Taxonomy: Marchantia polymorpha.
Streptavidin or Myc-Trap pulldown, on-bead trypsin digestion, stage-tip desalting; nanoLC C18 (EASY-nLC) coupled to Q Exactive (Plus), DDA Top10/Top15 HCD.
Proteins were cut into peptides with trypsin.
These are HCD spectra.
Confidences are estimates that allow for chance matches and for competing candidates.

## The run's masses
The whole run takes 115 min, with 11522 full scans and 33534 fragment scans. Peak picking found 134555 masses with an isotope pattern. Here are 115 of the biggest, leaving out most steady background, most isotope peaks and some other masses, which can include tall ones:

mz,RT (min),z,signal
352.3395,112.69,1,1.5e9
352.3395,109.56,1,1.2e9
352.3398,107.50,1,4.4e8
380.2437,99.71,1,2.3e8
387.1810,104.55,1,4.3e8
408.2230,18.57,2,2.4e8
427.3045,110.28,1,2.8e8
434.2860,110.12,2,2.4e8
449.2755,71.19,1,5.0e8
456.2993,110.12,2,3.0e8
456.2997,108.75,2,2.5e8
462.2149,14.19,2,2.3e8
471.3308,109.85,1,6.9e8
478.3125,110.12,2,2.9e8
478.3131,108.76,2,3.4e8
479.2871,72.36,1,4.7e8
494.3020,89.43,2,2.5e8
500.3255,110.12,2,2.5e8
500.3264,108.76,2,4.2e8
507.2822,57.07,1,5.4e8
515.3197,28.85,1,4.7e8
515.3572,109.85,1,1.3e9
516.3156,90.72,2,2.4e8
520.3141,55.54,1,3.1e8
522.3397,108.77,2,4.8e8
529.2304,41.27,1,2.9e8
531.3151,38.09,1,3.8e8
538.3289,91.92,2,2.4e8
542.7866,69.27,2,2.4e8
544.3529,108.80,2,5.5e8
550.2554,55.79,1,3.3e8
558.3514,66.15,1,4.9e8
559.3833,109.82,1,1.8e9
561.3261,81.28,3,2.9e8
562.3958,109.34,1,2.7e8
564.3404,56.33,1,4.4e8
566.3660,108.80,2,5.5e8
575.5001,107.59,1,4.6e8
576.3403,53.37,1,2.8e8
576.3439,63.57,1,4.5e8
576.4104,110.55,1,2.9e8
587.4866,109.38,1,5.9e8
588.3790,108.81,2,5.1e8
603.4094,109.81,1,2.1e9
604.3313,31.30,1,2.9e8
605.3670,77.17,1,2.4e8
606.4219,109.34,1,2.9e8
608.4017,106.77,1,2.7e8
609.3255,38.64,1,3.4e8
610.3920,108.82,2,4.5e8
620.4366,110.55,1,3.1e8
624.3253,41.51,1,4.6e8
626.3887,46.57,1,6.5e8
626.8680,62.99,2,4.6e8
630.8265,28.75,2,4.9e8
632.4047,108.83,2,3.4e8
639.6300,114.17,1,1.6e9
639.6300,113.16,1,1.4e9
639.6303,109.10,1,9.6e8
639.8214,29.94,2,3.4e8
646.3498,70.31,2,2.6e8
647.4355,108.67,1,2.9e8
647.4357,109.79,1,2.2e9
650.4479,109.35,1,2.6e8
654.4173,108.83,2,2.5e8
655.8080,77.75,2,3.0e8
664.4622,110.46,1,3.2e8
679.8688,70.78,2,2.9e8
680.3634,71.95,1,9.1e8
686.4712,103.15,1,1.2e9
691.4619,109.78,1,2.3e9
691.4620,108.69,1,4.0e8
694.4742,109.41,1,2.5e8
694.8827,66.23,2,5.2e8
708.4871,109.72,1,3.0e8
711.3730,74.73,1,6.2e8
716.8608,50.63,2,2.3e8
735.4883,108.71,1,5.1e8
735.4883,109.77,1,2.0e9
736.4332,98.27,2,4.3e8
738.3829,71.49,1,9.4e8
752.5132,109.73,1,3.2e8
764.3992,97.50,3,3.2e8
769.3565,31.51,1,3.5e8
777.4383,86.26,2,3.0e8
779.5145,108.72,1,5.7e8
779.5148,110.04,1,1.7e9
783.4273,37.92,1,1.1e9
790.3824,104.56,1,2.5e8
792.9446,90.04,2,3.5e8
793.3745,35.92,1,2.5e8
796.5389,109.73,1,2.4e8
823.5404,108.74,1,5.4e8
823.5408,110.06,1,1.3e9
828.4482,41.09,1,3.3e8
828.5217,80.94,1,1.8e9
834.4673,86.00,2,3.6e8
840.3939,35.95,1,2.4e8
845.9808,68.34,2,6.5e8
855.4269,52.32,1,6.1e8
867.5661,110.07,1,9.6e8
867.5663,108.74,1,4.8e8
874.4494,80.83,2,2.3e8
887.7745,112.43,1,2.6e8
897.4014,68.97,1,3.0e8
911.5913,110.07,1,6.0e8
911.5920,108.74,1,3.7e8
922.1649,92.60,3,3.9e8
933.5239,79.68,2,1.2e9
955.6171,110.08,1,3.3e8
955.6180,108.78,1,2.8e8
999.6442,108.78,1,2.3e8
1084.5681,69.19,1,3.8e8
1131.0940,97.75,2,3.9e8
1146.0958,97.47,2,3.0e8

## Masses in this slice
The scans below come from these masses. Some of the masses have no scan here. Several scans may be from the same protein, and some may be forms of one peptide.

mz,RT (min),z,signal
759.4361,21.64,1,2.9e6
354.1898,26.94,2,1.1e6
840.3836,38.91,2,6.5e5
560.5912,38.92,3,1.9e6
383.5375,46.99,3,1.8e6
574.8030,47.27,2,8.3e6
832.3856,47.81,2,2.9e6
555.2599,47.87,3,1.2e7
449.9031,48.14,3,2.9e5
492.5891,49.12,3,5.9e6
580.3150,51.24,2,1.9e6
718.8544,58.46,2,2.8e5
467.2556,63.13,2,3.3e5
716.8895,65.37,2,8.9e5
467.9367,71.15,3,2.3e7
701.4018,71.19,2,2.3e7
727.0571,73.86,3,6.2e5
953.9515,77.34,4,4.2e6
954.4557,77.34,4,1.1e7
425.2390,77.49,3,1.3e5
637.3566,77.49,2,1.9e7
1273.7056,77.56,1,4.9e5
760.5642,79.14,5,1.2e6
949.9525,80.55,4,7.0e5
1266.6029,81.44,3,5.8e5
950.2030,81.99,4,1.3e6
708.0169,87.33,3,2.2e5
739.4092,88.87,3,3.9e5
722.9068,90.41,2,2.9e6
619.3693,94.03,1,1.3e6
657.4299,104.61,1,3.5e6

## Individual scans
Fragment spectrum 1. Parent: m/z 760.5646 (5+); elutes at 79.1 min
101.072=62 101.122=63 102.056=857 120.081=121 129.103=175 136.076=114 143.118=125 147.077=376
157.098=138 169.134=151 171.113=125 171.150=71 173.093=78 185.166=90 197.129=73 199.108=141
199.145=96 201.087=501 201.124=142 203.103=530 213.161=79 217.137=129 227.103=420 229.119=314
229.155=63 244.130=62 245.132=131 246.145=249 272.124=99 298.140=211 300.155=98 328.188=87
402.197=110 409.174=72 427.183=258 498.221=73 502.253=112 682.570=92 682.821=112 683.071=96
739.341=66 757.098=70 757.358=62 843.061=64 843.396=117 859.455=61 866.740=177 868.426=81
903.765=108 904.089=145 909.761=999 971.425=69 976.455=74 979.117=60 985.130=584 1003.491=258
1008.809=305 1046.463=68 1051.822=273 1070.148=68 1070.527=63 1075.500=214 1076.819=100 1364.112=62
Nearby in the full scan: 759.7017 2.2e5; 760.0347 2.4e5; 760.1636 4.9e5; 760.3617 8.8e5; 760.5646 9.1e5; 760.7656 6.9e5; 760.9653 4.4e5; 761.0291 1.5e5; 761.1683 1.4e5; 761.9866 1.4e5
Peptide: LMEVHGDYSEEVGAKIERPVGDDAEPEAEAVEVVGA selected as M+2
ID confidence: 85%
Alternatives: another sequence or form, probability 15%
Source protein: Small ribosomal subunit protein eS1 (Mp_6g02810, A0AAF6BMW7)
Fragment ions:
b(25)+++: 909.76
immonium E: 102.06
b(27)+++: 985.13
y(2): 147.08
b(28)+++: 1008.81
b(29)+++: 1051.82
int AEPE: 427.18
y(3): 246.15
b(30)+++: 1075.50
int AEP: 298.14
b(24)+++: 866.74
b(2): 245.13
a(2): 217.14
b(23)+++ isotope: 843.40
immonium Y: 136.08
int VGD: 272.12
int EAV: 300.16
int VEV: 328.19
int PEAEA: 498.22
b(23)+++: 843.06
y(11): 1070.53
b(25)++: 1364.11

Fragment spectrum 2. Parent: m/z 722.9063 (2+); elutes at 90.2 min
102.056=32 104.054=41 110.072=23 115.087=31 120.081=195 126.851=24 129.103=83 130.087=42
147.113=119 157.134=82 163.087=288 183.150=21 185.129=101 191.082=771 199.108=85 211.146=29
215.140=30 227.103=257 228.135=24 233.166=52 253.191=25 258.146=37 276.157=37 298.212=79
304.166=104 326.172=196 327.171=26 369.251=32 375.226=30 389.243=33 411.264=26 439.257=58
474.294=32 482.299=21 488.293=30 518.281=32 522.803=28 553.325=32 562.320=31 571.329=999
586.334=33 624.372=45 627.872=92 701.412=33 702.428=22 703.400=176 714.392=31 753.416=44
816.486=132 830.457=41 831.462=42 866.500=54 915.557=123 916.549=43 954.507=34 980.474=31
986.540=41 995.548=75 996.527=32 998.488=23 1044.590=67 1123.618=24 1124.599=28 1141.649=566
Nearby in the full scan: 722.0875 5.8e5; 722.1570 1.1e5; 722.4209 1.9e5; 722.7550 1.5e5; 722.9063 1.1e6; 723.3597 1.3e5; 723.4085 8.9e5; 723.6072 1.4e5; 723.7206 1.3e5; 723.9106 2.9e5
Peptide: [Carbamyl]-FIPEVIGKEIEK
ID confidence: 90%
Source protein: Small ribosomal subunit protein eS1 (Mp_6g02810, A0AAF6BMW7)
Fragment ions:
y(10)++: 571.33
b(1): 191.08
y(10): 1141.65
a(1): 163.09
int PE: 227.10
int PEV: 326.17
immonium F: 120.08
y(6): 703.40
y(7): 816.49
y(8): 915.56
y(1): 147.11
b(2): 304.17
y(11)++: 627.87
int PE-CO: 199.11
y(1)-H2O: 129.10
y(9): 1044.59
int IPEV: 439.26
int PEVIGK: 624.37
y(1)-NH3: 130.09
y(2): 276.16
y(2)-H2O: 258.15
y(3): 389.24
immonium E: 102.06
y(4): 518.28
prec-NH3++: 714.39
y(10)-H2O++: 562.32
int IP: 211.15
y(9)++: 522.80
int IP-CO: 183.15

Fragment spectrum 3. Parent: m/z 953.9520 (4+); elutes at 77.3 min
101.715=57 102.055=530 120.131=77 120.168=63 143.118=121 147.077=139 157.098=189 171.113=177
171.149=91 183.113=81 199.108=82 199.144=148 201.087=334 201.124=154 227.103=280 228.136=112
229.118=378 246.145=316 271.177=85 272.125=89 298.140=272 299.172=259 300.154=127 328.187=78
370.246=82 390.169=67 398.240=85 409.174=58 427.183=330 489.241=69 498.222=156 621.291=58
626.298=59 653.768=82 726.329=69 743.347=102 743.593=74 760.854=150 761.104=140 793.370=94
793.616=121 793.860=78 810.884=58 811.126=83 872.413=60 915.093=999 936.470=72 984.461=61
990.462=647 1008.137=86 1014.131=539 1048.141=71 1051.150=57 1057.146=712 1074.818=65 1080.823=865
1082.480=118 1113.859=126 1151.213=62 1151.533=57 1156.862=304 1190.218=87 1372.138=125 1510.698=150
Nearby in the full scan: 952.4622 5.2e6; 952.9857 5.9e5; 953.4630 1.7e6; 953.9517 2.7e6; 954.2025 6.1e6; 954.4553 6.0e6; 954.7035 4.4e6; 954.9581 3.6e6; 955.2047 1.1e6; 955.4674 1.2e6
Peptide: LM[Oxidation]EVHGDYSEEVGAKIERPVGDDAEPEAEAVEVVGA
ID confidence: 90%
Source protein: Small ribosomal subunit protein eS1 (Mp_6g02810, A0AAF6BMW7)
Fragment ions:
b(25)+++: 915.09
b(30)+++: 1080.82
b(29)+++: 1057.15
b(27)+++: 990.46
b(28)+++: 1014.13
immonium E: 102.06
int EV: 229.12
int AE: 201.09
int AEPE: 427.18
y(3): 246.15
b(32)+++: 1156.86
int EP: 227.10
int AEP: 298.14
int VG: 157.10
int AV: 171.11
int PEAEA: 498.22
int EV-CO: 201.12
int VV: 199.14
y(2): 147.08
int EAV: 300.15
b(31)+++: 1113.86
b(25)++: 1372.14
int AV-CO: 143.12
y(3)-H2O: 228.14
int VV-CO: 171.15
int VGD: 272.13
int EP-CO: 199.11
int GAKI: 370.25
b(11)++: 653.77
int VEV: 328.19
b(4): 489.24
b(3): 390.17
b(5): 626.30

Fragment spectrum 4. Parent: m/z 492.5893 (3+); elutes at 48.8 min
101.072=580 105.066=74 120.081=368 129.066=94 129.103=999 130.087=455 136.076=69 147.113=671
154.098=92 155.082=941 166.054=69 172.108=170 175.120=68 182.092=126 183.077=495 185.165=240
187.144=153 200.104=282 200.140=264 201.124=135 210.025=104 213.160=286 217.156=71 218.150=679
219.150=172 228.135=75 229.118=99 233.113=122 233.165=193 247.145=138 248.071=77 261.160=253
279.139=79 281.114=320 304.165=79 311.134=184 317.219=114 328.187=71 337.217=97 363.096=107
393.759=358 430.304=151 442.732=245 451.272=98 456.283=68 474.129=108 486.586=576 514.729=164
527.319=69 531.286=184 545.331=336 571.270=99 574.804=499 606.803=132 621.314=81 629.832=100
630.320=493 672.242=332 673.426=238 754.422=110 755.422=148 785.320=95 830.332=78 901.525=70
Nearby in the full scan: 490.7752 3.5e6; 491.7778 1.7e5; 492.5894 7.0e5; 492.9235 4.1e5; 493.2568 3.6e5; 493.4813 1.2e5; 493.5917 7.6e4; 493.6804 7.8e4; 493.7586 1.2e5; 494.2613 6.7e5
Peptide: QAQSC[Carbamidomethyl]DLKDLVAK
ID confidence: 99%
Source protein: Small ribosomal subunit protein eS1 (Mp_6g02810, A0AAF6BMW7)
Fragment ions:
y(1)-H2O: 129.10
y(2): 218.15
y(1): 147.11
a(1): 101.07
prec-H2O+++: 486.59
y(10)++: 574.80
b(2)-NH3: 183.08
y(11)-NH3++: 630.32
y(1)-NH3: 130.09
y(7)++: 393.76
y(5): 545.33
b(6)-H2O: 672.24
int LV: 213.16
b(2): 200.10
y(2)-H2O: 200.14
int LV-CO: 185.17
y(6): 673.43
y(9)++: 531.29
b(3)-NH3: 311.13
a(2): 172.11
b(9)-H2O++: 514.73
y(4): 430.30
y(2)-NH3: 201.12
b(2)-H2O: 182.09
y(3): 317.22
int SC[Carbamidomethyl]D: 363.10
y(11)-H2O++: 629.83
int DL: 229.12
b(10)-H2O++: 571.27
y(8)++: 451.27
y(6)++: 337.22
b(7)-H2O: 785.32
int SC[Carbamidomethyl]: 248.07
int DLV: 328.19
y(5)-H2O: 527.32
int KDLV: 456.28

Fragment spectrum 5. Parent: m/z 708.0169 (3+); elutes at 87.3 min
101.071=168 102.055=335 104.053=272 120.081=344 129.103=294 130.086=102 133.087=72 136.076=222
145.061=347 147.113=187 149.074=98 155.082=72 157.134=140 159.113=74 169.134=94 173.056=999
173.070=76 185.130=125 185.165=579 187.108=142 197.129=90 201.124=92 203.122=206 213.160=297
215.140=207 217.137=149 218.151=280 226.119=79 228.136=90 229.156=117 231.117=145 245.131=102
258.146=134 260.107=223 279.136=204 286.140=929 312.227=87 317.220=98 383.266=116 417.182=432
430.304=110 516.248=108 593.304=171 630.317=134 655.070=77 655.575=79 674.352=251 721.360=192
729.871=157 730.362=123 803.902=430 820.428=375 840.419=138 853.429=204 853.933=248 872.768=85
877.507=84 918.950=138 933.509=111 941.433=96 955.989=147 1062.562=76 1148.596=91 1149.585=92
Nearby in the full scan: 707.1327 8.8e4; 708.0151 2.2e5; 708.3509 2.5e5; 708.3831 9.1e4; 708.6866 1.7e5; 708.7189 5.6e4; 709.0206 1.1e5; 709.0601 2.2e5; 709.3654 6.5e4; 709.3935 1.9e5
Relative to scan 4, this peptide measures about 646.28 Da heavier. The peaks in common include that scan's y(1), y(2), y(3) and y(4).
Peptide: [Carbamyl]-EIMVMQAQSC[Carbamidomethyl]DLKDLVAK
ID confidence: 90%
Source protein: Small ribosomal subunit protein eS1 (Mp_6g02810, A0AAF6BMW7)
Fragment ions:
b(1): 173.06
b(2): 286.14
int LV-CO: 185.17
b(3): 417.18
y(14)++: 803.90
a(1): 145.06
immonium E: 102.06
int LV: 213.16
y(1)-H2O: 129.10
y(2): 218.15
immonium M: 104.05
y(12)++: 674.35
y(15)++ isotope: 853.93
int MQ: 260.11
int MV-CO: 203.12
y(15)++: 853.43
y(1): 147.11
immonium Q: 101.07
y(13)-NH3++: 729.87
int IM-CO: 217.14
int MV: 231.12
y(16)++: 918.95
a(2): 258.15
y(11)-NH3++: 630.32
y(4): 430.30
b(4): 516.25
y(1)-NH3: 130.09
int IM: 245.13
y(3): 317.22
y(2)-NH3: 201.12
y(10): 1148.60
y(3)++: 159.11

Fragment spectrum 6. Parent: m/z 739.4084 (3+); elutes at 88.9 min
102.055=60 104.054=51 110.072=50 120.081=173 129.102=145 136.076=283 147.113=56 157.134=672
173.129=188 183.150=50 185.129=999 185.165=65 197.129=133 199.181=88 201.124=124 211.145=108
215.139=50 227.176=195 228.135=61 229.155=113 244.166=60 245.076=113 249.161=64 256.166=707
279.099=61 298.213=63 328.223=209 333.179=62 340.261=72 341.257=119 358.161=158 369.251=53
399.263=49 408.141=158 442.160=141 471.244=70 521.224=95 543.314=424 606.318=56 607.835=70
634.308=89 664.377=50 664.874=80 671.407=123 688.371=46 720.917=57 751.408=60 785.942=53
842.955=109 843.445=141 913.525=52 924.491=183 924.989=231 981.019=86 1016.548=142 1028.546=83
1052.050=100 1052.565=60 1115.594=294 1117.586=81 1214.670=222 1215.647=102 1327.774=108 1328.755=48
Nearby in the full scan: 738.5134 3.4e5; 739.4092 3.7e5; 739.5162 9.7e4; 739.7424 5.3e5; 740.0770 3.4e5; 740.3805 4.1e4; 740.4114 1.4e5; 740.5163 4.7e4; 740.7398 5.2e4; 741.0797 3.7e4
Peptide: IAALYDELLVSDELKPLGEK
ID confidence: 99%
Source protein: phosphoenolpyruvate carboxylase (AXG93_2442s1010, A0A176VE82)
Fragment ions:
b(2): 185.13
b(3): 256.17
a(2): 157.13
y(5): 543.31
y(10): 1115.59
immonium Y: 136.08
y(16)++ isotope: 924.99
y(11): 1214.67
int LL: 227.18
y(16)++: 924.49
int DEL: 358.16
int YDE: 408.14
y(1)-H2O: 129.10
y(18)++: 1016.55
y(6): 671.41
a(4): 341.26
int DE: 245.08
y(15)++: 842.96
int PL: 211.15
y(19)++: 1052.05
int LYDE: 521.22
int LL-CO: 199.18
y(17)++: 981.02
y(12)++ isotope: 664.87
int DELL: 471.24
y(11)++: 607.84
y(3): 333.18
int YD: 279.10
immonium E: 102.06
y(13)++: 720.92
y(1): 147.11
b(4): 369.25
y(8): 913.53
y(12)++: 664.38
int PL-CO: 183.15

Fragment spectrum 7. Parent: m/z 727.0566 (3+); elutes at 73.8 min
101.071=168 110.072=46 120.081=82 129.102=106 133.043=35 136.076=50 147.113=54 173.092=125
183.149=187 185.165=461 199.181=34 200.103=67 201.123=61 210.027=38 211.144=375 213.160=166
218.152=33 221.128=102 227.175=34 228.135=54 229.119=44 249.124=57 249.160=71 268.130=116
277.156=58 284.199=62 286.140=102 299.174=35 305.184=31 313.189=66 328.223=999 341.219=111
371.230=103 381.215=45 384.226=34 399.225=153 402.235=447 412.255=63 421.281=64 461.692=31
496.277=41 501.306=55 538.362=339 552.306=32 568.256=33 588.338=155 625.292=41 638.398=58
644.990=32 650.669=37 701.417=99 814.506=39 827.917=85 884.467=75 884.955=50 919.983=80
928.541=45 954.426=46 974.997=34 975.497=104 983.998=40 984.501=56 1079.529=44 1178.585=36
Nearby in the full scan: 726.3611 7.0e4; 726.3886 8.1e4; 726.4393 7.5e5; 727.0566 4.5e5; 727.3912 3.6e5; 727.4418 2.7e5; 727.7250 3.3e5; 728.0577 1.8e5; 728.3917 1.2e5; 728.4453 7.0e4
Peptide: LVQALC[Carbamidomethyl]SEHNVNLISVPSAK
ID confidence: 99%
Source protein: 40S ribosomal protein S12 (AXG93_1713s1080, A0A176VQY8)
Fragment ions:
a(2): 185.17
y(4): 402.24
immonium Q: 101.07
b(2): 213.16
y(6): 588.34
b(3): 341.22
y(1)-H2O: 129.10
y(18)-NH3++: 975.50
y(7): 701.42
y(15)++: 827.92
y(17)++: 919.98
y(16)++: 884.47
int QAL: 313.19
b(4): 412.26
y(2)-NH3: 201.12
y(18)++ isotope: 984.50
y(5): 501.31
y(1): 147.11
immonium H: 110.07
y(9): 928.54
y(18)++: 984.00
y(8): 814.51
immonium C(cam): 133.04
int VQA: 299.17
y(4)-H2O: 384.23
y(18)-H2O++: 975.00
b(10)-NH3++: 568.26
y(2): 218.15
y(3): 305.18

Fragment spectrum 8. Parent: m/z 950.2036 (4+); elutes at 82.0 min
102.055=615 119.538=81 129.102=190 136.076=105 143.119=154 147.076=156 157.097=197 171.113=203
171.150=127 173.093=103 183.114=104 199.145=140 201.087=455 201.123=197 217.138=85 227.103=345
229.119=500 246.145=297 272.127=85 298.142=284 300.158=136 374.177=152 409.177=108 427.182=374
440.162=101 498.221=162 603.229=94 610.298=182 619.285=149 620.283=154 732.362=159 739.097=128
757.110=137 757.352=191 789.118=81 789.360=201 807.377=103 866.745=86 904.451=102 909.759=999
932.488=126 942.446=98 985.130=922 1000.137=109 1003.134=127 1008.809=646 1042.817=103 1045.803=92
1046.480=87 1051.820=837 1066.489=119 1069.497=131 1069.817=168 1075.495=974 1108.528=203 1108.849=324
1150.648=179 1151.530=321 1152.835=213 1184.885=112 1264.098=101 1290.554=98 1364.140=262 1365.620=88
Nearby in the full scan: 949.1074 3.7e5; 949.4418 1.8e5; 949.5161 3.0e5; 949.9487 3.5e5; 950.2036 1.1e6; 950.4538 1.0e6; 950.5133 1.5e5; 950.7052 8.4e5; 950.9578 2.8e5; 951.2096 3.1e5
Peptide: LMEVHGDYSEEVGAKIERPVGDDAEPEAEAVEVVGA selected as M+1
ID confidence: 90%
Source protein: Small ribosomal subunit protein eS1 (Mp_6g02810, A0AAF6BMW7)
Fragment ions:
b(25)+++: 909.76
b(30)+++: 1075.50
b(27)+++: 985.13
b(29)+++: 1051.82
b(28)+++: 1008.81
immonium E: 102.06
int EV: 229.12
int AE: 201.09
int AEPE: 427.18
int EP: 227.10
y(32)+++: 1108.85
b(32)+++: 1151.53
y(3): 246.15
int AEP: 298.14
b(25)++: 1364.14
int AV: 171.11
b(31)+++: 1108.53
int VG: 157.10
int EV-CO: 201.12
int VG-CO: 129.10
b(5): 610.30
int PEAEA: 498.22
y(2): 147.08
int AV-CO: 143.12
b(3): 374.18
int VV: 199.15
int EAV: 300.16
int VV-CO: 171.15
y(34)+++: 1184.89
immonium Y: 136.08
int AE-CO: 173.09
b(23)++: 1264.10
b(11): 1290.55
b(24)+++: 866.75
int VGD: 272.13
a(2): 217.14

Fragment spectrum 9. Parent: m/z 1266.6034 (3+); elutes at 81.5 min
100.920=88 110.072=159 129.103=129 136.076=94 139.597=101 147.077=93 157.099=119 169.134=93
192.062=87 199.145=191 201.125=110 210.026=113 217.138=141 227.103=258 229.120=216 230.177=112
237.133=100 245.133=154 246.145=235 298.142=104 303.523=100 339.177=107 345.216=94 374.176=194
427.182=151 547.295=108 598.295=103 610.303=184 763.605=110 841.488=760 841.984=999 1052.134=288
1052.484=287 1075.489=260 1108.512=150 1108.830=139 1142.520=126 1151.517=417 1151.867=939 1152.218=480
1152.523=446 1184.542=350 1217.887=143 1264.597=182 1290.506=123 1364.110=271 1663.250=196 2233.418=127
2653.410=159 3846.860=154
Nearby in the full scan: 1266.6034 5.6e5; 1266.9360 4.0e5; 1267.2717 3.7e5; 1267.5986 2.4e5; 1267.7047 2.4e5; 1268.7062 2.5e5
Peptide: LMEVHGDYSEEVGAKIERPVGDDAEPEAEAVEVVGA selected as M+1
ID confidence: 60%
Alternatives: another sequence or form, probability 40%
Source protein: Small ribosomal subunit protein eS1 (Mp_6g02810, A0AAF6BMW7), if the peptide is right
Fragment ions:
b(25)++: 1364.11
y(3): 246.15
b(3): 374.18
b(5): 610.30
immonium H: 110.07
b(2): 245.13
a(2): 217.14
immonium Y: 136.08
y(4): 345.22
y(2): 147.08

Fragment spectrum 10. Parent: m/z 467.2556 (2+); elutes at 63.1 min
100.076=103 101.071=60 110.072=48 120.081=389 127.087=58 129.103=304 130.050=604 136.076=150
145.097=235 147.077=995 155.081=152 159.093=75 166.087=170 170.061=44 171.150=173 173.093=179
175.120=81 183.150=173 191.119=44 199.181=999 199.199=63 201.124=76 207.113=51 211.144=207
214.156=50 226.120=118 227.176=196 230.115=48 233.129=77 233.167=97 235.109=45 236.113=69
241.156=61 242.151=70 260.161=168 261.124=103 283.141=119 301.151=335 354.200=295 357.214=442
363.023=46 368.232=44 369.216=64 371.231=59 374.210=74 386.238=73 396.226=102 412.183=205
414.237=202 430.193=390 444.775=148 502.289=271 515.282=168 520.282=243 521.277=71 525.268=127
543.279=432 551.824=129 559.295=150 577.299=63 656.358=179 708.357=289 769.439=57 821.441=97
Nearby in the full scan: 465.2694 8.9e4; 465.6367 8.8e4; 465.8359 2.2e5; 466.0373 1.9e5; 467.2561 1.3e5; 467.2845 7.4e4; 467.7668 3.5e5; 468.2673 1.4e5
Peptide: ATAGIYPLQ
ID confidence: 99%
Source protein: Small ribosomal subunit protein eS1 (Mp_6g02810, A0AAF6BMW7)
Fragment ions:
y(1): 147.08
y(1)-NH3: 130.05
y(3): 357.21
b(4): 301.15
y(4): 520.28
a(2): 145.10
b(5): 414.24
b(2): 173.09
y(2): 260.16
b(2)-H2O: 155.08
immonium Y: 136.08
b(4)-H2O: 283.14
b(3)-H2O: 226.12
b(5)-H2O: 396.23
int IYP: 374.21
a(5): 386.24
y(2)-H2O: 242.15
b(6): 577.30
immonium Q: 101.07
int TAG: 230.12

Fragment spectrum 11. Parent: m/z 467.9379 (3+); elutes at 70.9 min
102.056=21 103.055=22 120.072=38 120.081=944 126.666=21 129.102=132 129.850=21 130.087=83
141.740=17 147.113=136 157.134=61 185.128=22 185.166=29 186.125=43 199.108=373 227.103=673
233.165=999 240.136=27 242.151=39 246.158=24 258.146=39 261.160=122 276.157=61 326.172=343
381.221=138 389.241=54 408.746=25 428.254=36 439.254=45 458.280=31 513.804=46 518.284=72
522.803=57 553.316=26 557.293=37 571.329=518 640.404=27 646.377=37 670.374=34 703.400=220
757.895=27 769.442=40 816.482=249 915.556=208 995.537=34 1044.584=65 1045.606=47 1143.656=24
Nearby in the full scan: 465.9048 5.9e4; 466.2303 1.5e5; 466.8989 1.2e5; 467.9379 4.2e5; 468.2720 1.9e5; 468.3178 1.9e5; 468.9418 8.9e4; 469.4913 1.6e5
Relative to scan 2, this peptide measures about 43.01 Da lighter. Shared peaks include that scan's y(2), y(3), y(4), y(6), y(7), y(8), y(9)++ and y(10)++. Shifted by that mass: that scan's b(2) to 261.16.
Peptide: FIPEVIGKEIEK
ID confidence: 99%
Source protein: Small ribosomal subunit protein eS1 (Mp_6g02810, A0AAF6BMW7)
Fragment ions:
a(2): 233.17
immonium F: 120.08
int PE: 227.10
y(10)++: 571.33
int PE-CO: 199.11
int PEV: 326.17
y(7): 816.48
y(6): 703.40
y(8): 915.56
y(10)+++: 381.22
y(1): 147.11
y(1)-H2O: 129.10
b(2): 261.16
y(1)-NH3: 130.09
y(4): 518.28
y(2): 276.16
y(9)++: 522.80
y(3): 389.24
int IPEV: 439.25
int GK: 186.13
y(2)-H2O: 258.15
y(5): 646.38
int IGKE: 428.25
y(8)++: 458.28
y(7)++: 408.75
immonium E: 102.06

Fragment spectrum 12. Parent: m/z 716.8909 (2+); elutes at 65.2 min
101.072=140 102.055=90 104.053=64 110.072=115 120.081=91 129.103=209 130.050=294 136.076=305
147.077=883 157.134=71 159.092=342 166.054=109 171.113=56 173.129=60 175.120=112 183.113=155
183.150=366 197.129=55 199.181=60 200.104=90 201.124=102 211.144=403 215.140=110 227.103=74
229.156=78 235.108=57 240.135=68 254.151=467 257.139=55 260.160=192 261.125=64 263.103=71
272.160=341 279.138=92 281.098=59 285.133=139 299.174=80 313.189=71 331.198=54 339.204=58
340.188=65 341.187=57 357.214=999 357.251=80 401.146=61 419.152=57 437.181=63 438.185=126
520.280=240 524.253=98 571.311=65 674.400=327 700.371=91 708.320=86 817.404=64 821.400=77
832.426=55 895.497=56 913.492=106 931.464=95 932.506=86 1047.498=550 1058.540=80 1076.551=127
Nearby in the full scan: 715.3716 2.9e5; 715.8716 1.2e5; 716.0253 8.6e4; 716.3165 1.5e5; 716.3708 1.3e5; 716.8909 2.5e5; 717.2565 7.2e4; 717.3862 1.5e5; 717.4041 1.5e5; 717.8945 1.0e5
Compared with scan 10, the neutral mass is about 499.27 Da heavier. Shared peaks include that scan's y(1), y(2), y(3) and y(4). Shifted by that mass: that scan's b(5) to 913.49 (b(9) here), b(6) to 1076.55 (b(10) here).
Peptide: EIEKATAGIYPLQ
ID confidence: 65%
Alternatives: another sequence or form, probability 35%
Source protein: Small ribosomal subunit protein eS1 (Mp_6g02810, A0AAF6BMW7), if the peptide is right
Fragment ions:
y(3): 357.21
y(1): 147.08
immonium Y: 136.08
y(1)-NH3: 130.05
y(4): 520.28
y(2): 260.16
immonium Q: 101.07
b(10): 1076.55
a(2): 215.14
b(9): 913.49
a(1): 102.06
b(10)-H2O: 1058.54
y(3)-NH3: 340.19
b(5): 571.31
y(3)-H2O: 339.20
b(9)-H2O: 895.50

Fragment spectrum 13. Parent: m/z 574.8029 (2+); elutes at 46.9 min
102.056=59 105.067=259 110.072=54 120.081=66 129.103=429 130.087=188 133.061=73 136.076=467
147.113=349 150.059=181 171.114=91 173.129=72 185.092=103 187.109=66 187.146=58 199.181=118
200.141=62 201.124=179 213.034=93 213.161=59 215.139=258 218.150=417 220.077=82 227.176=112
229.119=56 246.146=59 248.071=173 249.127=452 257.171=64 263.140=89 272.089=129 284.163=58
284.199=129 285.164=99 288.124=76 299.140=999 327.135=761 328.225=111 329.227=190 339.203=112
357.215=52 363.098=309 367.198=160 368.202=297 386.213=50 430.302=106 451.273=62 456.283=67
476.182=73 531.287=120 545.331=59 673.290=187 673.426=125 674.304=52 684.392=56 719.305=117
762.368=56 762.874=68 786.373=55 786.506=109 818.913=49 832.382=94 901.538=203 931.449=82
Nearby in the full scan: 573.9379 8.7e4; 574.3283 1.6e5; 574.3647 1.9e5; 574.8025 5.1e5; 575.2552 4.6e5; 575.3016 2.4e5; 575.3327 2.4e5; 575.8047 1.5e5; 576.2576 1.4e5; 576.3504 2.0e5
Against scan 4, the neutral mass is about 327.15 Da lighter. The peaks in common include that scan's y(1), y(2), y(4), y(5), y(6), y(8)++ and y(9)++.
Peptide: SC[Carbamidomethyl]DLKDLVAK
ID confidence: 99%
Source protein: Small ribosomal subunit protein eS1 (Mp_6g02810, A0AAF6BMW7)
Fragment ions:
y(1)-H2O: 129.10
y(2): 218.15
y(1): 147.11
b(3): 363.10
y(8): 901.54
y(1)-NH3: 130.09
y(2)-NH3: 201.12
b(2): 248.07
int LVA: 284.20
y(6): 673.43
y(9)++: 531.29
b(6): 719.31
y(7): 786.51
y(4): 430.30
b(7): 832.38
b(8): 931.45
a(2): 220.08
b(4): 476.18
int KDLV: 456.28
y(8)++: 451.27
y(2)-H2O: 200.14
y(5): 545.33
int DLK: 357.22

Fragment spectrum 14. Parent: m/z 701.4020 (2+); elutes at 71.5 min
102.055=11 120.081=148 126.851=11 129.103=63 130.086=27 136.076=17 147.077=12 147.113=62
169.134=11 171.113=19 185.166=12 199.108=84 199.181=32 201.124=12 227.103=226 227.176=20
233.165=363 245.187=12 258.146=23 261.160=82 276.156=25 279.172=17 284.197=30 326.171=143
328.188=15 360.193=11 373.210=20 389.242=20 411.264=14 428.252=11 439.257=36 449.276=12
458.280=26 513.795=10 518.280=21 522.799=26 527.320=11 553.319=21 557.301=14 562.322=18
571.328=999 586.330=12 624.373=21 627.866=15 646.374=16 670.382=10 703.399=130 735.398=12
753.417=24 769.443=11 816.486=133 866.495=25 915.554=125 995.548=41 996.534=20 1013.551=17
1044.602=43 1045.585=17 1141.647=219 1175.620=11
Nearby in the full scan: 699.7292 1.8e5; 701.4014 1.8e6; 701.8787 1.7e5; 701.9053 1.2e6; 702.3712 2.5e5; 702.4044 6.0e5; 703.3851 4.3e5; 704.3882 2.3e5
The same neutral mass as scan 11, at another charge. Shared peaks include that scan's y(4), y(5), y(6), y(7), y(8), y(8)++, y(9)++ and y(10)++.
Peptide: FIPEVIGKEIEK
ID confidence: 99%
Source protein: Small ribosomal subunit protein eS1 (Mp_6g02810, A0AAF6BMW7)
Fragment ions:
y(10)++: 571.33
a(2): 233.17
int PE: 227.10
y(10): 1141.65
immonium F: 120.08
int PEV: 326.17
y(7): 816.49
y(6): 703.40
y(8): 915.55
int PE-CO: 199.11
b(2): 261.16
y(1)-H2O: 129.10
y(1): 147.11
y(9): 1044.60
b(9)-H2O: 995.55
int IPEV: 439.26
y(1)-NH3: 130.09
y(8)++: 458.28
y(9)++: 522.80
y(2): 276.16
y(2)-H2O: 258.15
y(4): 518.28
int PEVIGK: 624.37
b(9)-NH3: 996.53
y(3): 389.24
int IG: 171.11
y(10)-H2O++: 562.32
y(5): 646.37
y(11)++: 627.87
b(5): 586.33
y(8)-H2O++: 449.28
immonium E: 102.06
int IGKE: 428.25
y(9)-H2O++: 513.80

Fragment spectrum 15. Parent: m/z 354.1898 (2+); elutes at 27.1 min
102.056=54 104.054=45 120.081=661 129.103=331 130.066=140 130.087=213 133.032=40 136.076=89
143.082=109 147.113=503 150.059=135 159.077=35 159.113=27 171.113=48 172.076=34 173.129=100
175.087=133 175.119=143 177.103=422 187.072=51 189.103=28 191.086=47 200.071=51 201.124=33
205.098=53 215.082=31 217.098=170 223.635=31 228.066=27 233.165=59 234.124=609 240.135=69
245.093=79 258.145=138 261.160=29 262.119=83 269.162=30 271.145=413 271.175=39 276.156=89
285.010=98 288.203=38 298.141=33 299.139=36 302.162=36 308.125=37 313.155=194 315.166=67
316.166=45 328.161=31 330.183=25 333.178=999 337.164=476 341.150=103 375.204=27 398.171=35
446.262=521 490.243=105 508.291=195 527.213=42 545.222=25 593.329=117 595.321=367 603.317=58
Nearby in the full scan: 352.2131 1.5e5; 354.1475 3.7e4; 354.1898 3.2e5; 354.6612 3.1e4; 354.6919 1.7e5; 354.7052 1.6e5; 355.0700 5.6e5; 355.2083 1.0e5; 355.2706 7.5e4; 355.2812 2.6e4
Peptide: unidentified

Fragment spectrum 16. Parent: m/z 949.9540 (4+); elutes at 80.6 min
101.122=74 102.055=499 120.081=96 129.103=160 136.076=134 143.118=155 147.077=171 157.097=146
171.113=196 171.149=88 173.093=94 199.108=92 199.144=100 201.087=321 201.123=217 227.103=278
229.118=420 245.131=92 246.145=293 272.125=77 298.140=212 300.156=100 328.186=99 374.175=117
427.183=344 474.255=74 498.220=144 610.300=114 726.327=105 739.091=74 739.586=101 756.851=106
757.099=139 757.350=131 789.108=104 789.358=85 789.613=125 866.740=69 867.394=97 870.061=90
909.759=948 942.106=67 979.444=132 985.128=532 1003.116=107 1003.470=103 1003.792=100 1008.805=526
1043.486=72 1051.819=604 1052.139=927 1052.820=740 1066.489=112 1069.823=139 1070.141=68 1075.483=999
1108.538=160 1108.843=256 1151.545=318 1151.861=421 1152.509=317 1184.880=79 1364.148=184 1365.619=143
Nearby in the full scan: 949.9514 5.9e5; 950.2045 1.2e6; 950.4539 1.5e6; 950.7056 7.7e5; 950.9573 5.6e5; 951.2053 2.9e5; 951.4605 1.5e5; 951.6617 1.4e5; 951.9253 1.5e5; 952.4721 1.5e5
Compared with scan 3, the neutral mass is about 15.99 Da lighter. The peaks in common include that scan's y(2) and y(3). Moved by the same mass, divided by the ion's charge: scan 3's b(3) to 374.18, b(5) to 610.30, b(25)++ to 1364.15, b(25)+++ to 909.76, b(27)+++ to 985.13.
Peptide: LMEVHGDYSEEVGAKIERPVGDDAEPEAEAVEVVGA
ID confidence: 90%
Source protein: Small ribosomal subunit protein eS1 (Mp_6g02810, A0AAF6BMW7)
Fragment ions:
b(30)+++: 1075.48
b(25)+++: 909.76
b(29)+++: 1051.82
b(27)+++: 985.13
b(28)+++: 1008.81
immonium E: 102.06
int EV: 229.12
int AEPE: 427.18
int AE: 201.09
b(32)+++: 1151.55
y(3): 246.15
int EP: 227.10
y(32)+++: 1108.84
int EV-CO: 201.12
int AEP: 298.14
int AV: 171.11
b(25)++: 1364.15
y(2): 147.08
int VG-CO: 129.10
b(31)+++: 1108.54
int AV-CO: 143.12
int VG: 157.10
int PEAEA: 498.22
immonium Y: 136.08
b(3): 374.18
b(5): 610.30
int EAV: 300.16
int VV: 199.14
int VEV: 328.19
int AE-CO: 173.09
int EP-CO: 199.11
b(2): 245.13
int VV-CO: 171.15
y(34)+++: 1184.88
int VGD: 272.13
y(5): 474.26
b(24)+++: 866.74
b(26)+++: 942.11

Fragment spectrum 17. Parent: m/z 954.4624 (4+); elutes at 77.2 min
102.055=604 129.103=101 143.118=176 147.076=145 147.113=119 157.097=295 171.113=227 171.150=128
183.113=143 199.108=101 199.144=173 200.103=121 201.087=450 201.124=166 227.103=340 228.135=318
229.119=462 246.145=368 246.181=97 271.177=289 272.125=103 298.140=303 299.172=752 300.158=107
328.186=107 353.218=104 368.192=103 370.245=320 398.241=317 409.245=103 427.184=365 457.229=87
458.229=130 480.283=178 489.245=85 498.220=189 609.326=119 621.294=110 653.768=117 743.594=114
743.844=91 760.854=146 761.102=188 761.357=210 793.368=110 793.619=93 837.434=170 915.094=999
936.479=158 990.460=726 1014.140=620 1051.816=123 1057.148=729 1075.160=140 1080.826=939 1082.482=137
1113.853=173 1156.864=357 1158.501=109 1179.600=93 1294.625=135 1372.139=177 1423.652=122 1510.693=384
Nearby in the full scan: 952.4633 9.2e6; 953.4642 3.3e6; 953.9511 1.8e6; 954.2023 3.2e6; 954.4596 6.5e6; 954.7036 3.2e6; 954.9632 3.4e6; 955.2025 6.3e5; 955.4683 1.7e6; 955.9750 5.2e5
Peptide: LM[Oxidation]EVHGDYSEEVGAKIERPVGDDAEPEAEAVEVVGA selected as M+2
ID confidence: 65%
Alternatives: another sequence or form, probability 35%
Source protein: Small ribosomal subunit protein eS1 (Mp_6g02810, A0AAF6BMW7), if the peptide is right
Fragment ions:
b(25)+++: 915.09
b(30)+++: 1080.83
b(29)+++: 1057.15
b(27)+++: 990.46
b(28)+++: 1014.14
immonium E: 102.06
y(3): 246.15
int AEPE: 427.18
b(32)+++: 1156.86
int GAKI: 370.25
y(3)-H2O: 228.14
int AEP: 298.14
int PEAEA: 498.22
b(25)++: 1372.14
b(31)+++: 1113.85
y(2): 147.08
b(11)++: 653.77
int EAV: 300.16
int VEV: 328.19
int VGD: 272.13
b(4): 489.25

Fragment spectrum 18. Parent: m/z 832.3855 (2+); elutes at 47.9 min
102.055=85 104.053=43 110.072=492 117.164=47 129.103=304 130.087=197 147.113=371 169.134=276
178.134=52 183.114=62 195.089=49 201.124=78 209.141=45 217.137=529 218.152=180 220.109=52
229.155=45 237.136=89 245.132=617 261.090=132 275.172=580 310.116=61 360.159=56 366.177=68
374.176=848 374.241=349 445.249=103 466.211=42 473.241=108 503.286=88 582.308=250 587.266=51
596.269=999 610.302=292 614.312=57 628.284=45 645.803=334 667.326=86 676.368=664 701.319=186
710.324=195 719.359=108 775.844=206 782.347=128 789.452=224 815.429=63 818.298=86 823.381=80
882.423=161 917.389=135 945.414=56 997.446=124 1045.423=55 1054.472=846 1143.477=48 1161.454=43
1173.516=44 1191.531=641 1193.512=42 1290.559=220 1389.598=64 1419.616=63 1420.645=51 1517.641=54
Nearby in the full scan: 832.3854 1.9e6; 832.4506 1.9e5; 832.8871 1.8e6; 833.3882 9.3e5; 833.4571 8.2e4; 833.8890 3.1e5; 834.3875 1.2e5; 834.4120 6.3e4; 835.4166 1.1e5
Against scan 16, the neutral mass is about 2133.03 Da lighter. The peaks in common include scan 16's b(2), b(3) and b(5).
Peptide: LMEVHGDYSEEVGAK
ID confidence: 99%
Source protein: Small ribosomal subunit protein eS1 (Mp_6g02810, A0AAF6BMW7)
Fragment ions:
y(11)++: 596.27
b(3): 374.18
y(10): 1054.47
y(11): 1191.53
b(2): 245.13
y(3): 275.17
a(2): 217.14
immonium H: 110.07
y(1): 147.11
y(4): 374.24
y(12)++: 645.80
y(1)-H2O: 129.10
b(5): 610.30
a(5): 582.31
y(14)++: 775.84
y(1)-NH3: 130.09
y(13)++: 710.32
y(13)-H2O++: 701.32
y(2): 218.15
y(8): 882.42
int ME: 261.09
b(7): 782.35
y(9): 997.45
y(7): 719.36
b(4): 473.24
a(4): 445.25
int VH: 237.14
y(5): 503.29
b(6): 667.33
immonium E: 102.06
prec-H2O++: 823.38
y(2)-NH3: 201.12
int EVH: 366.18
b(12): 1389.60
int HGD: 310.12
y(6)-H2O: 614.31
b(8): 945.41
int MEV: 360.16
y(11)-H2O++: 587.27
int HG: 195.09
b(10)-H2O: 1143.48
int VH-CO: 209.14
y(11)-H2O: 1173.52
immonium M: 104.05

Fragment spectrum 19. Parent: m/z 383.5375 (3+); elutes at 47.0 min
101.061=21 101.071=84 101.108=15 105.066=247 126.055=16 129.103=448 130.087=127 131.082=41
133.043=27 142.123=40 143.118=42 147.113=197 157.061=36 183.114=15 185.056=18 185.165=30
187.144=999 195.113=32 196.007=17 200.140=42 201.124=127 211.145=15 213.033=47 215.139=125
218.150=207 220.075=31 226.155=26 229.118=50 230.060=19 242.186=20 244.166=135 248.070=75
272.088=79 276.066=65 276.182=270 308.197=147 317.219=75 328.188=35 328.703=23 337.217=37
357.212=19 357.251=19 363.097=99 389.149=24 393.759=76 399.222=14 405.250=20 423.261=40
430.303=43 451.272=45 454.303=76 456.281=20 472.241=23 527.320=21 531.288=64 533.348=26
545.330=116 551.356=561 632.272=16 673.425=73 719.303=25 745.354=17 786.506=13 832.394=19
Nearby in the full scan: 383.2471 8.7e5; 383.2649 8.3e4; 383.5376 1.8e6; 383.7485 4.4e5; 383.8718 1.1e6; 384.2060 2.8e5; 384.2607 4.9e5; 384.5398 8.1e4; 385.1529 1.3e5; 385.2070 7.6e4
The same neutral mass as scan 13, in a different charge state and at about the same time. The peaks in common include that scan's y(1), y(2), y(4), y(5), y(6), y(7), y(8)++ and y(9)++.
Peptide: SC[Carbamidomethyl]DLKDLVAK
ID confidence: 99%
Source protein: Small ribosomal subunit protein eS1 (Mp_6g02810, A0AAF6BMW7)
Fragment ions:
y(1)-H2O: 129.10
y(2): 218.15
y(1): 147.11
y(2)-NH3: 201.12
y(1)-NH3: 130.09
y(5): 545.33
b(3): 363.10
y(7)++: 393.76
y(3): 317.22
b(2): 248.07
y(6): 673.43
y(9)++: 531.29
y(8)++: 451.27
y(4): 430.30
y(2)-H2O: 200.14
y(6)++: 337.22
int DLV: 328.19
a(2): 220.08
immonium C(cam): 133.04
b(6): 719.30
int C[Carbamidomethyl]DL: 389.15
int DLKD: 472.24
y(6)-NH3++: 328.70
y(5)-H2O: 527.32
int KDLV: 456.28
b(7): 832.39
int DLK: 357.21
b(2)-H2O: 230.06
immonium K: 101.11
int DLVA: 399.22
y(7): 786.51

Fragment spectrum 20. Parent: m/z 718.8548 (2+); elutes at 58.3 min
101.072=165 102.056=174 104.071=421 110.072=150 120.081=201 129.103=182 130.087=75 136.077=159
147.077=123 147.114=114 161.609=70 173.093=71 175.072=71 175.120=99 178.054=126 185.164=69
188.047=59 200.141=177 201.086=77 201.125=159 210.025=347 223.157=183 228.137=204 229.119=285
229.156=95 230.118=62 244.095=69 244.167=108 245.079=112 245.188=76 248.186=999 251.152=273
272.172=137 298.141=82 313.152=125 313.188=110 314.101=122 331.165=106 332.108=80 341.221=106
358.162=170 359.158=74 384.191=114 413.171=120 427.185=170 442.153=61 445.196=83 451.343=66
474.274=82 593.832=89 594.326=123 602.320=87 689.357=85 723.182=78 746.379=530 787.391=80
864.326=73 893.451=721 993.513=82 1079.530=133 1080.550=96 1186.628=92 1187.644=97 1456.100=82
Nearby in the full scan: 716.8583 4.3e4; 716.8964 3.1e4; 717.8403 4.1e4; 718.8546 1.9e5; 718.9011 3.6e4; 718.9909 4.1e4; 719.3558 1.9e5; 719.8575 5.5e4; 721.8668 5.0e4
Peptide: LDESVFGSGATTPR
ID confidence: 99%
Source protein: BAR domain-containing protein (AXG93_4368s2360, A0A176W0Q8)
Fragment ions:
y(9): 893.45
y(8): 746.38
b(2): 229.12
immonium F: 120.08
immonium E: 102.06
b(3): 358.16
b(4)-H2O: 427.19
a(2): 201.13
y(2): 272.17
y(11): 1079.53
int DES-H2O: 314.10
int GATT: 331.17
y(1): 175.12
y(6): 602.32
y(7): 689.36
b(4): 445.20
y(4): 474.27
int DES: 332.11

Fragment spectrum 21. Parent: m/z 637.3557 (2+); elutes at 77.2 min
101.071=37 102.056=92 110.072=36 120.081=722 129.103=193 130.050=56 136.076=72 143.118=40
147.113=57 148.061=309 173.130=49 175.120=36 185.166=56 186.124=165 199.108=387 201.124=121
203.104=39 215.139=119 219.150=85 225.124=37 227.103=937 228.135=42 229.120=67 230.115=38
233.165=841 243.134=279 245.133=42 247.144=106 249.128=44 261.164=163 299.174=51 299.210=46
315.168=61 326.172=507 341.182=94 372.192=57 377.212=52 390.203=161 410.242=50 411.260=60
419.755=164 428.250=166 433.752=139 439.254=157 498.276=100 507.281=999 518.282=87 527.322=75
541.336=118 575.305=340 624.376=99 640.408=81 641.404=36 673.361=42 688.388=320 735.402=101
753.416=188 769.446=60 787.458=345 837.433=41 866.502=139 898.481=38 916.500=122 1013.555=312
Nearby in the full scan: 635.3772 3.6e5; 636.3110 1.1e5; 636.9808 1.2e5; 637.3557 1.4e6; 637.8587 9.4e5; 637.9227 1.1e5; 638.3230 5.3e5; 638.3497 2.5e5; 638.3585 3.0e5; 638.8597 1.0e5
Relative to scan 14, this peptide measures about 128.09 Da lighter. Moved by the same mass: scan 14's y(2) to 148.06 (y(1) here), y(5) to 518.28 (y(4) here), y(6) to 575.31 (y(5) here), y(7) to 688.39 (y(6) here), y(8) to 787.46 (y(7) here).
Peptide: FIPEVIGKEIE
ID confidence: 99%
Source protein: Small ribosomal subunit protein eS1 (Mp_6g02810, A0AAF6BMW7)
Fragment ions:
int PE: 227.10
a(2): 233.17
immonium F: 120.08
int PEV: 326.17
int PE-CO: 199.11
y(7): 787.46
y(5): 575.31
y(6): 688.39
y(1): 148.06
y(2)-H2O: 243.13
int IGKE: 428.25
int GK: 186.12
int IPEV: 439.25
y(8): 916.50
int EV-CO: 201.12
int PEVIGK: 624.38
immonium E: 102.06
y(4): 518.28
int EV: 229.12
int GKE: 315.17
y(7)-H2O: 769.45
y(1)-H2O: 130.05
int IGK: 299.21

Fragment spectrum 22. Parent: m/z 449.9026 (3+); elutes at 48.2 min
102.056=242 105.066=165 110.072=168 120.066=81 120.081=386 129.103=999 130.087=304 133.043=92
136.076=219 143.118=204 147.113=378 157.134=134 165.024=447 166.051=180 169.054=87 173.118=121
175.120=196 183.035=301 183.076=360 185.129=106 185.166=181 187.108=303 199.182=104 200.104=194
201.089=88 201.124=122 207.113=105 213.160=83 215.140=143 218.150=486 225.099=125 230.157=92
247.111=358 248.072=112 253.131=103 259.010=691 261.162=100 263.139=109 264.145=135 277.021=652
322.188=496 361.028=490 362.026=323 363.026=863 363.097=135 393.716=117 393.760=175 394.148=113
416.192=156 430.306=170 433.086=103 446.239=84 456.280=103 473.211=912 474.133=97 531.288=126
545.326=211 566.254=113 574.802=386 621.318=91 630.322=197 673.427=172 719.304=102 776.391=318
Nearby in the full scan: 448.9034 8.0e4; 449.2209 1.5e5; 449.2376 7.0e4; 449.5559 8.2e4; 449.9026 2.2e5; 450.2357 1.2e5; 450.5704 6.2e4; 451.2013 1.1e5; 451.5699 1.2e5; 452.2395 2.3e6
Relative to scan 4, the neutral mass is about 128.06 Da lighter. Recurring here: that scan's y(1), y(2), y(4), y(5), y(6), y(7)++, y(9)++ and y(10)++.
Peptide: AQSC[Carbamidomethyl]DLKDLVAK
ID confidence: 99%
Source protein: Small ribosomal subunit protein eS1 (Mp_6g02810, A0AAF6BMW7)
Fragment ions:
y(1)-H2O: 129.10
y(2): 218.15
y(10)++: 574.80
y(1): 147.11
b(2)-NH3: 183.08
y(1)-NH3: 130.09
y(5): 545.33
y(11)-NH3++: 630.32
b(2): 200.10
y(7)++: 393.76
y(6): 673.43
y(4): 430.31
int SC[Carbamidomethyl]D: 363.10
y(9)++: 531.29
y(2)-NH3: 201.12
int KDLV: 456.28
immonium C(cam): 133.04

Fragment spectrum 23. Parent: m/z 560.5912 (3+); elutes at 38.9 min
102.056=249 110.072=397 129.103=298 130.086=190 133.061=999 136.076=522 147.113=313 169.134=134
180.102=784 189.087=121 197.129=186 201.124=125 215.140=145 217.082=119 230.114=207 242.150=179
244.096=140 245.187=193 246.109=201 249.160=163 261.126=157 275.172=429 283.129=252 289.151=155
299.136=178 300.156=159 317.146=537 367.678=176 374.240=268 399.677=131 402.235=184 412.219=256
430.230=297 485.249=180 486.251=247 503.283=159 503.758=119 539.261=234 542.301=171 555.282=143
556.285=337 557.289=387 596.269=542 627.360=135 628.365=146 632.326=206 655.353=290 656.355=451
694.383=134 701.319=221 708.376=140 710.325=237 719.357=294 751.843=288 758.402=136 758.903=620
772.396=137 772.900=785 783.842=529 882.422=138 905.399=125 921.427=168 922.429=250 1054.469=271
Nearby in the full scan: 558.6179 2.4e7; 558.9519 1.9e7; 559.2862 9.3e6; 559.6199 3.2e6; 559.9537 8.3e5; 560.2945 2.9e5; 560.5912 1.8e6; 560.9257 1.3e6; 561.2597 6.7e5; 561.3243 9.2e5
Against scan 18, the neutral mass is about 16.00 Da heavier. Recurring here: that scan's y(3), y(4), y(5), y(7), y(8), y(10), y(11)++ and y(13)++. Moved by the same mass, divided by the ion's charge: scan 18's b(2) to 261.13, y(14)++ to 783.84.
Peptide: LM[Oxidation]EVHGDYSEEVGAK
ID confidence: 99%
Source protein: Small ribosomal subunit protein eS1 (Mp_6g02810, A0AAF6BMW7)
Fragment ions:
y(11)++: 596.27
y(14)++: 783.84
immonium Y: 136.08
y(3): 275.17
immonium H: 110.07
y(1): 147.11
y(1)-H2O: 129.10
y(7): 719.36
y(14)-CH4SO++: 751.84
y(10): 1054.47
y(4): 374.24
immonium E: 102.06
y(5)-NH3: 486.25
y(13)++: 710.33
prec-CH4SO+++: 539.26
y(13)-H2O++: 701.32
y(6): 632.33
y(1)-NH3: 130.09
b(2)-CH4SO: 197.13
y(5): 503.28
b(2): 261.13
y(8): 882.42
b(7)++: 399.68
y(2)-NH3: 201.12

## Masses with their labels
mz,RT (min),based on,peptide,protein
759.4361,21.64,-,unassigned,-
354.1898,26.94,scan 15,unassigned,-
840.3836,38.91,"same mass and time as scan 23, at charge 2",LM[Oxidation]EVHGDYSEEVGAK,Small ribosomal subunit protein eS1 (A0AAF6BMW7)
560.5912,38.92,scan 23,LM[Oxidation]EVHGDYSEEVGAK,Small ribosomal subunit protein eS1 (A0AAF6BMW7)
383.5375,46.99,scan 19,SC[Carbamidomethyl]DLKDLVAK,Small ribosomal subunit protein eS1 (A0AAF6BMW7)
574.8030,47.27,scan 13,SC[Carbamidomethyl]DLKDLVAK,Small ribosomal subunit protein eS1 (A0AAF6BMW7)
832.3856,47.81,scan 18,LMEVHGDYSEEVGAK,Small ribosomal subunit protein eS1 (A0AAF6BMW7)
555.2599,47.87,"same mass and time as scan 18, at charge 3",LMEVHGDYSEEVGAK,Small ribosomal subunit protein eS1 (A0AAF6BMW7)
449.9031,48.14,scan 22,AQSC[Carbamidomethyl]DLKDLVAK,Small ribosomal subunit protein eS1 (A0AAF6BMW7)
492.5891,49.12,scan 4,QAQSC[Carbamidomethyl]DLKDLVAK,Small ribosomal subunit protein eS1 (A0AAF6BMW7)
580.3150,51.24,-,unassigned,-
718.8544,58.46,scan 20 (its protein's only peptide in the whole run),LDESVFGSGATTPR,BAR domain-containing protein (A0A176W0Q8) (rests on one peptide)
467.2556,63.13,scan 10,ATAGIYPLQ,Small ribosomal subunit protein eS1 (A0AAF6BMW7)
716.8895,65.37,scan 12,EIEKATAGIYPLQ (uncertain),"Small ribosomal subunit protein eS1 (A0AAF6BMW7), if the peptide is right"
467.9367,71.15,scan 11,FIPEVIGKEIEK,Small ribosomal subunit protein eS1 (A0AAF6BMW7)
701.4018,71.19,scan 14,FIPEVIGKEIEK,Small ribosomal subunit protein eS1 (A0AAF6BMW7)
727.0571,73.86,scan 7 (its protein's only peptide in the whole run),LVQALC[Carbamidomethyl]SEHNVNLISVPSAK,40S ribosomal protein S12 (A0A176VQY8) (rests on one peptide)
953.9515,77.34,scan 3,LM[Oxidation]EVHGDYSEEVGAKIERPVGDDAEPEAEAVEVVGA,Small ribosomal subunit protein eS1 (A0AAF6BMW7)
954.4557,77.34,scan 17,LM[Oxidation]EVHGDYSEEVGAKIERPVGDDAEPEAEAVEVVGA selected as M+2 (uncertain),"Small ribosomal subunit protein eS1 (A0AAF6BMW7), if the peptide is right"
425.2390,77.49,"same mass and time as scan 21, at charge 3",FIPEVIGKEIE,Small ribosomal subunit protein eS1 (A0AAF6BMW7)
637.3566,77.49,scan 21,FIPEVIGKEIE,Small ribosomal subunit protein eS1 (A0AAF6BMW7)
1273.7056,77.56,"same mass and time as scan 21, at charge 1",FIPEVIGKEIE,Small ribosomal subunit protein eS1 (A0AAF6BMW7)
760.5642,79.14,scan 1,LMEVHGDYSEEVGAKIERPVGDDAEPEAEAVEVVGA selected as M+2,Small ribosomal subunit protein eS1 (A0AAF6BMW7)
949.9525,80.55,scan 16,LMEVHGDYSEEVGAKIERPVGDDAEPEAEAVEVVGA,Small ribosomal subunit protein eS1 (A0AAF6BMW7)
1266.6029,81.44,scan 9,LMEVHGDYSEEVGAKIERPVGDDAEPEAEAVEVVGA selected as M+1 (uncertain),"Small ribosomal subunit protein eS1 (A0AAF6BMW7), if the peptide is right"
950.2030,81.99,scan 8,LMEVHGDYSEEVGAKIERPVGDDAEPEAEAVEVVGA selected as M+1,Small ribosomal subunit protein eS1 (A0AAF6BMW7)
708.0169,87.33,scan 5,[Carbamyl]-EIMVMQAQSC[Carbamidomethyl]DLKDLVAK,Small ribosomal subunit protein eS1 (A0AAF6BMW7)
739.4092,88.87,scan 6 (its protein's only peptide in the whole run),IAALYDELLVSDELKPLGEK,phosphoenolpyruvate carboxylase (A0A176VE82) (rests on one peptide)
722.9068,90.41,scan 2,[Carbamyl]-FIPEVIGKEIEK,Small ribosomal subunit protein eS1 (A0AAF6BMW7)
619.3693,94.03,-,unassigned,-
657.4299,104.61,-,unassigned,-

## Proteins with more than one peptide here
- Scans 1, 2, 3, 4, 5, 8, 10, 11, 13, 14, 16, 18, 19, 21, 22 and 23: 9 peptides of Small ribosomal subunit protein eS1 (Mp_6g02810, A0AAF6BMW7). These scans cover residues 170-208 and 228-263 of its 263 residues. Scans 9, 12 and 17 may belong here too.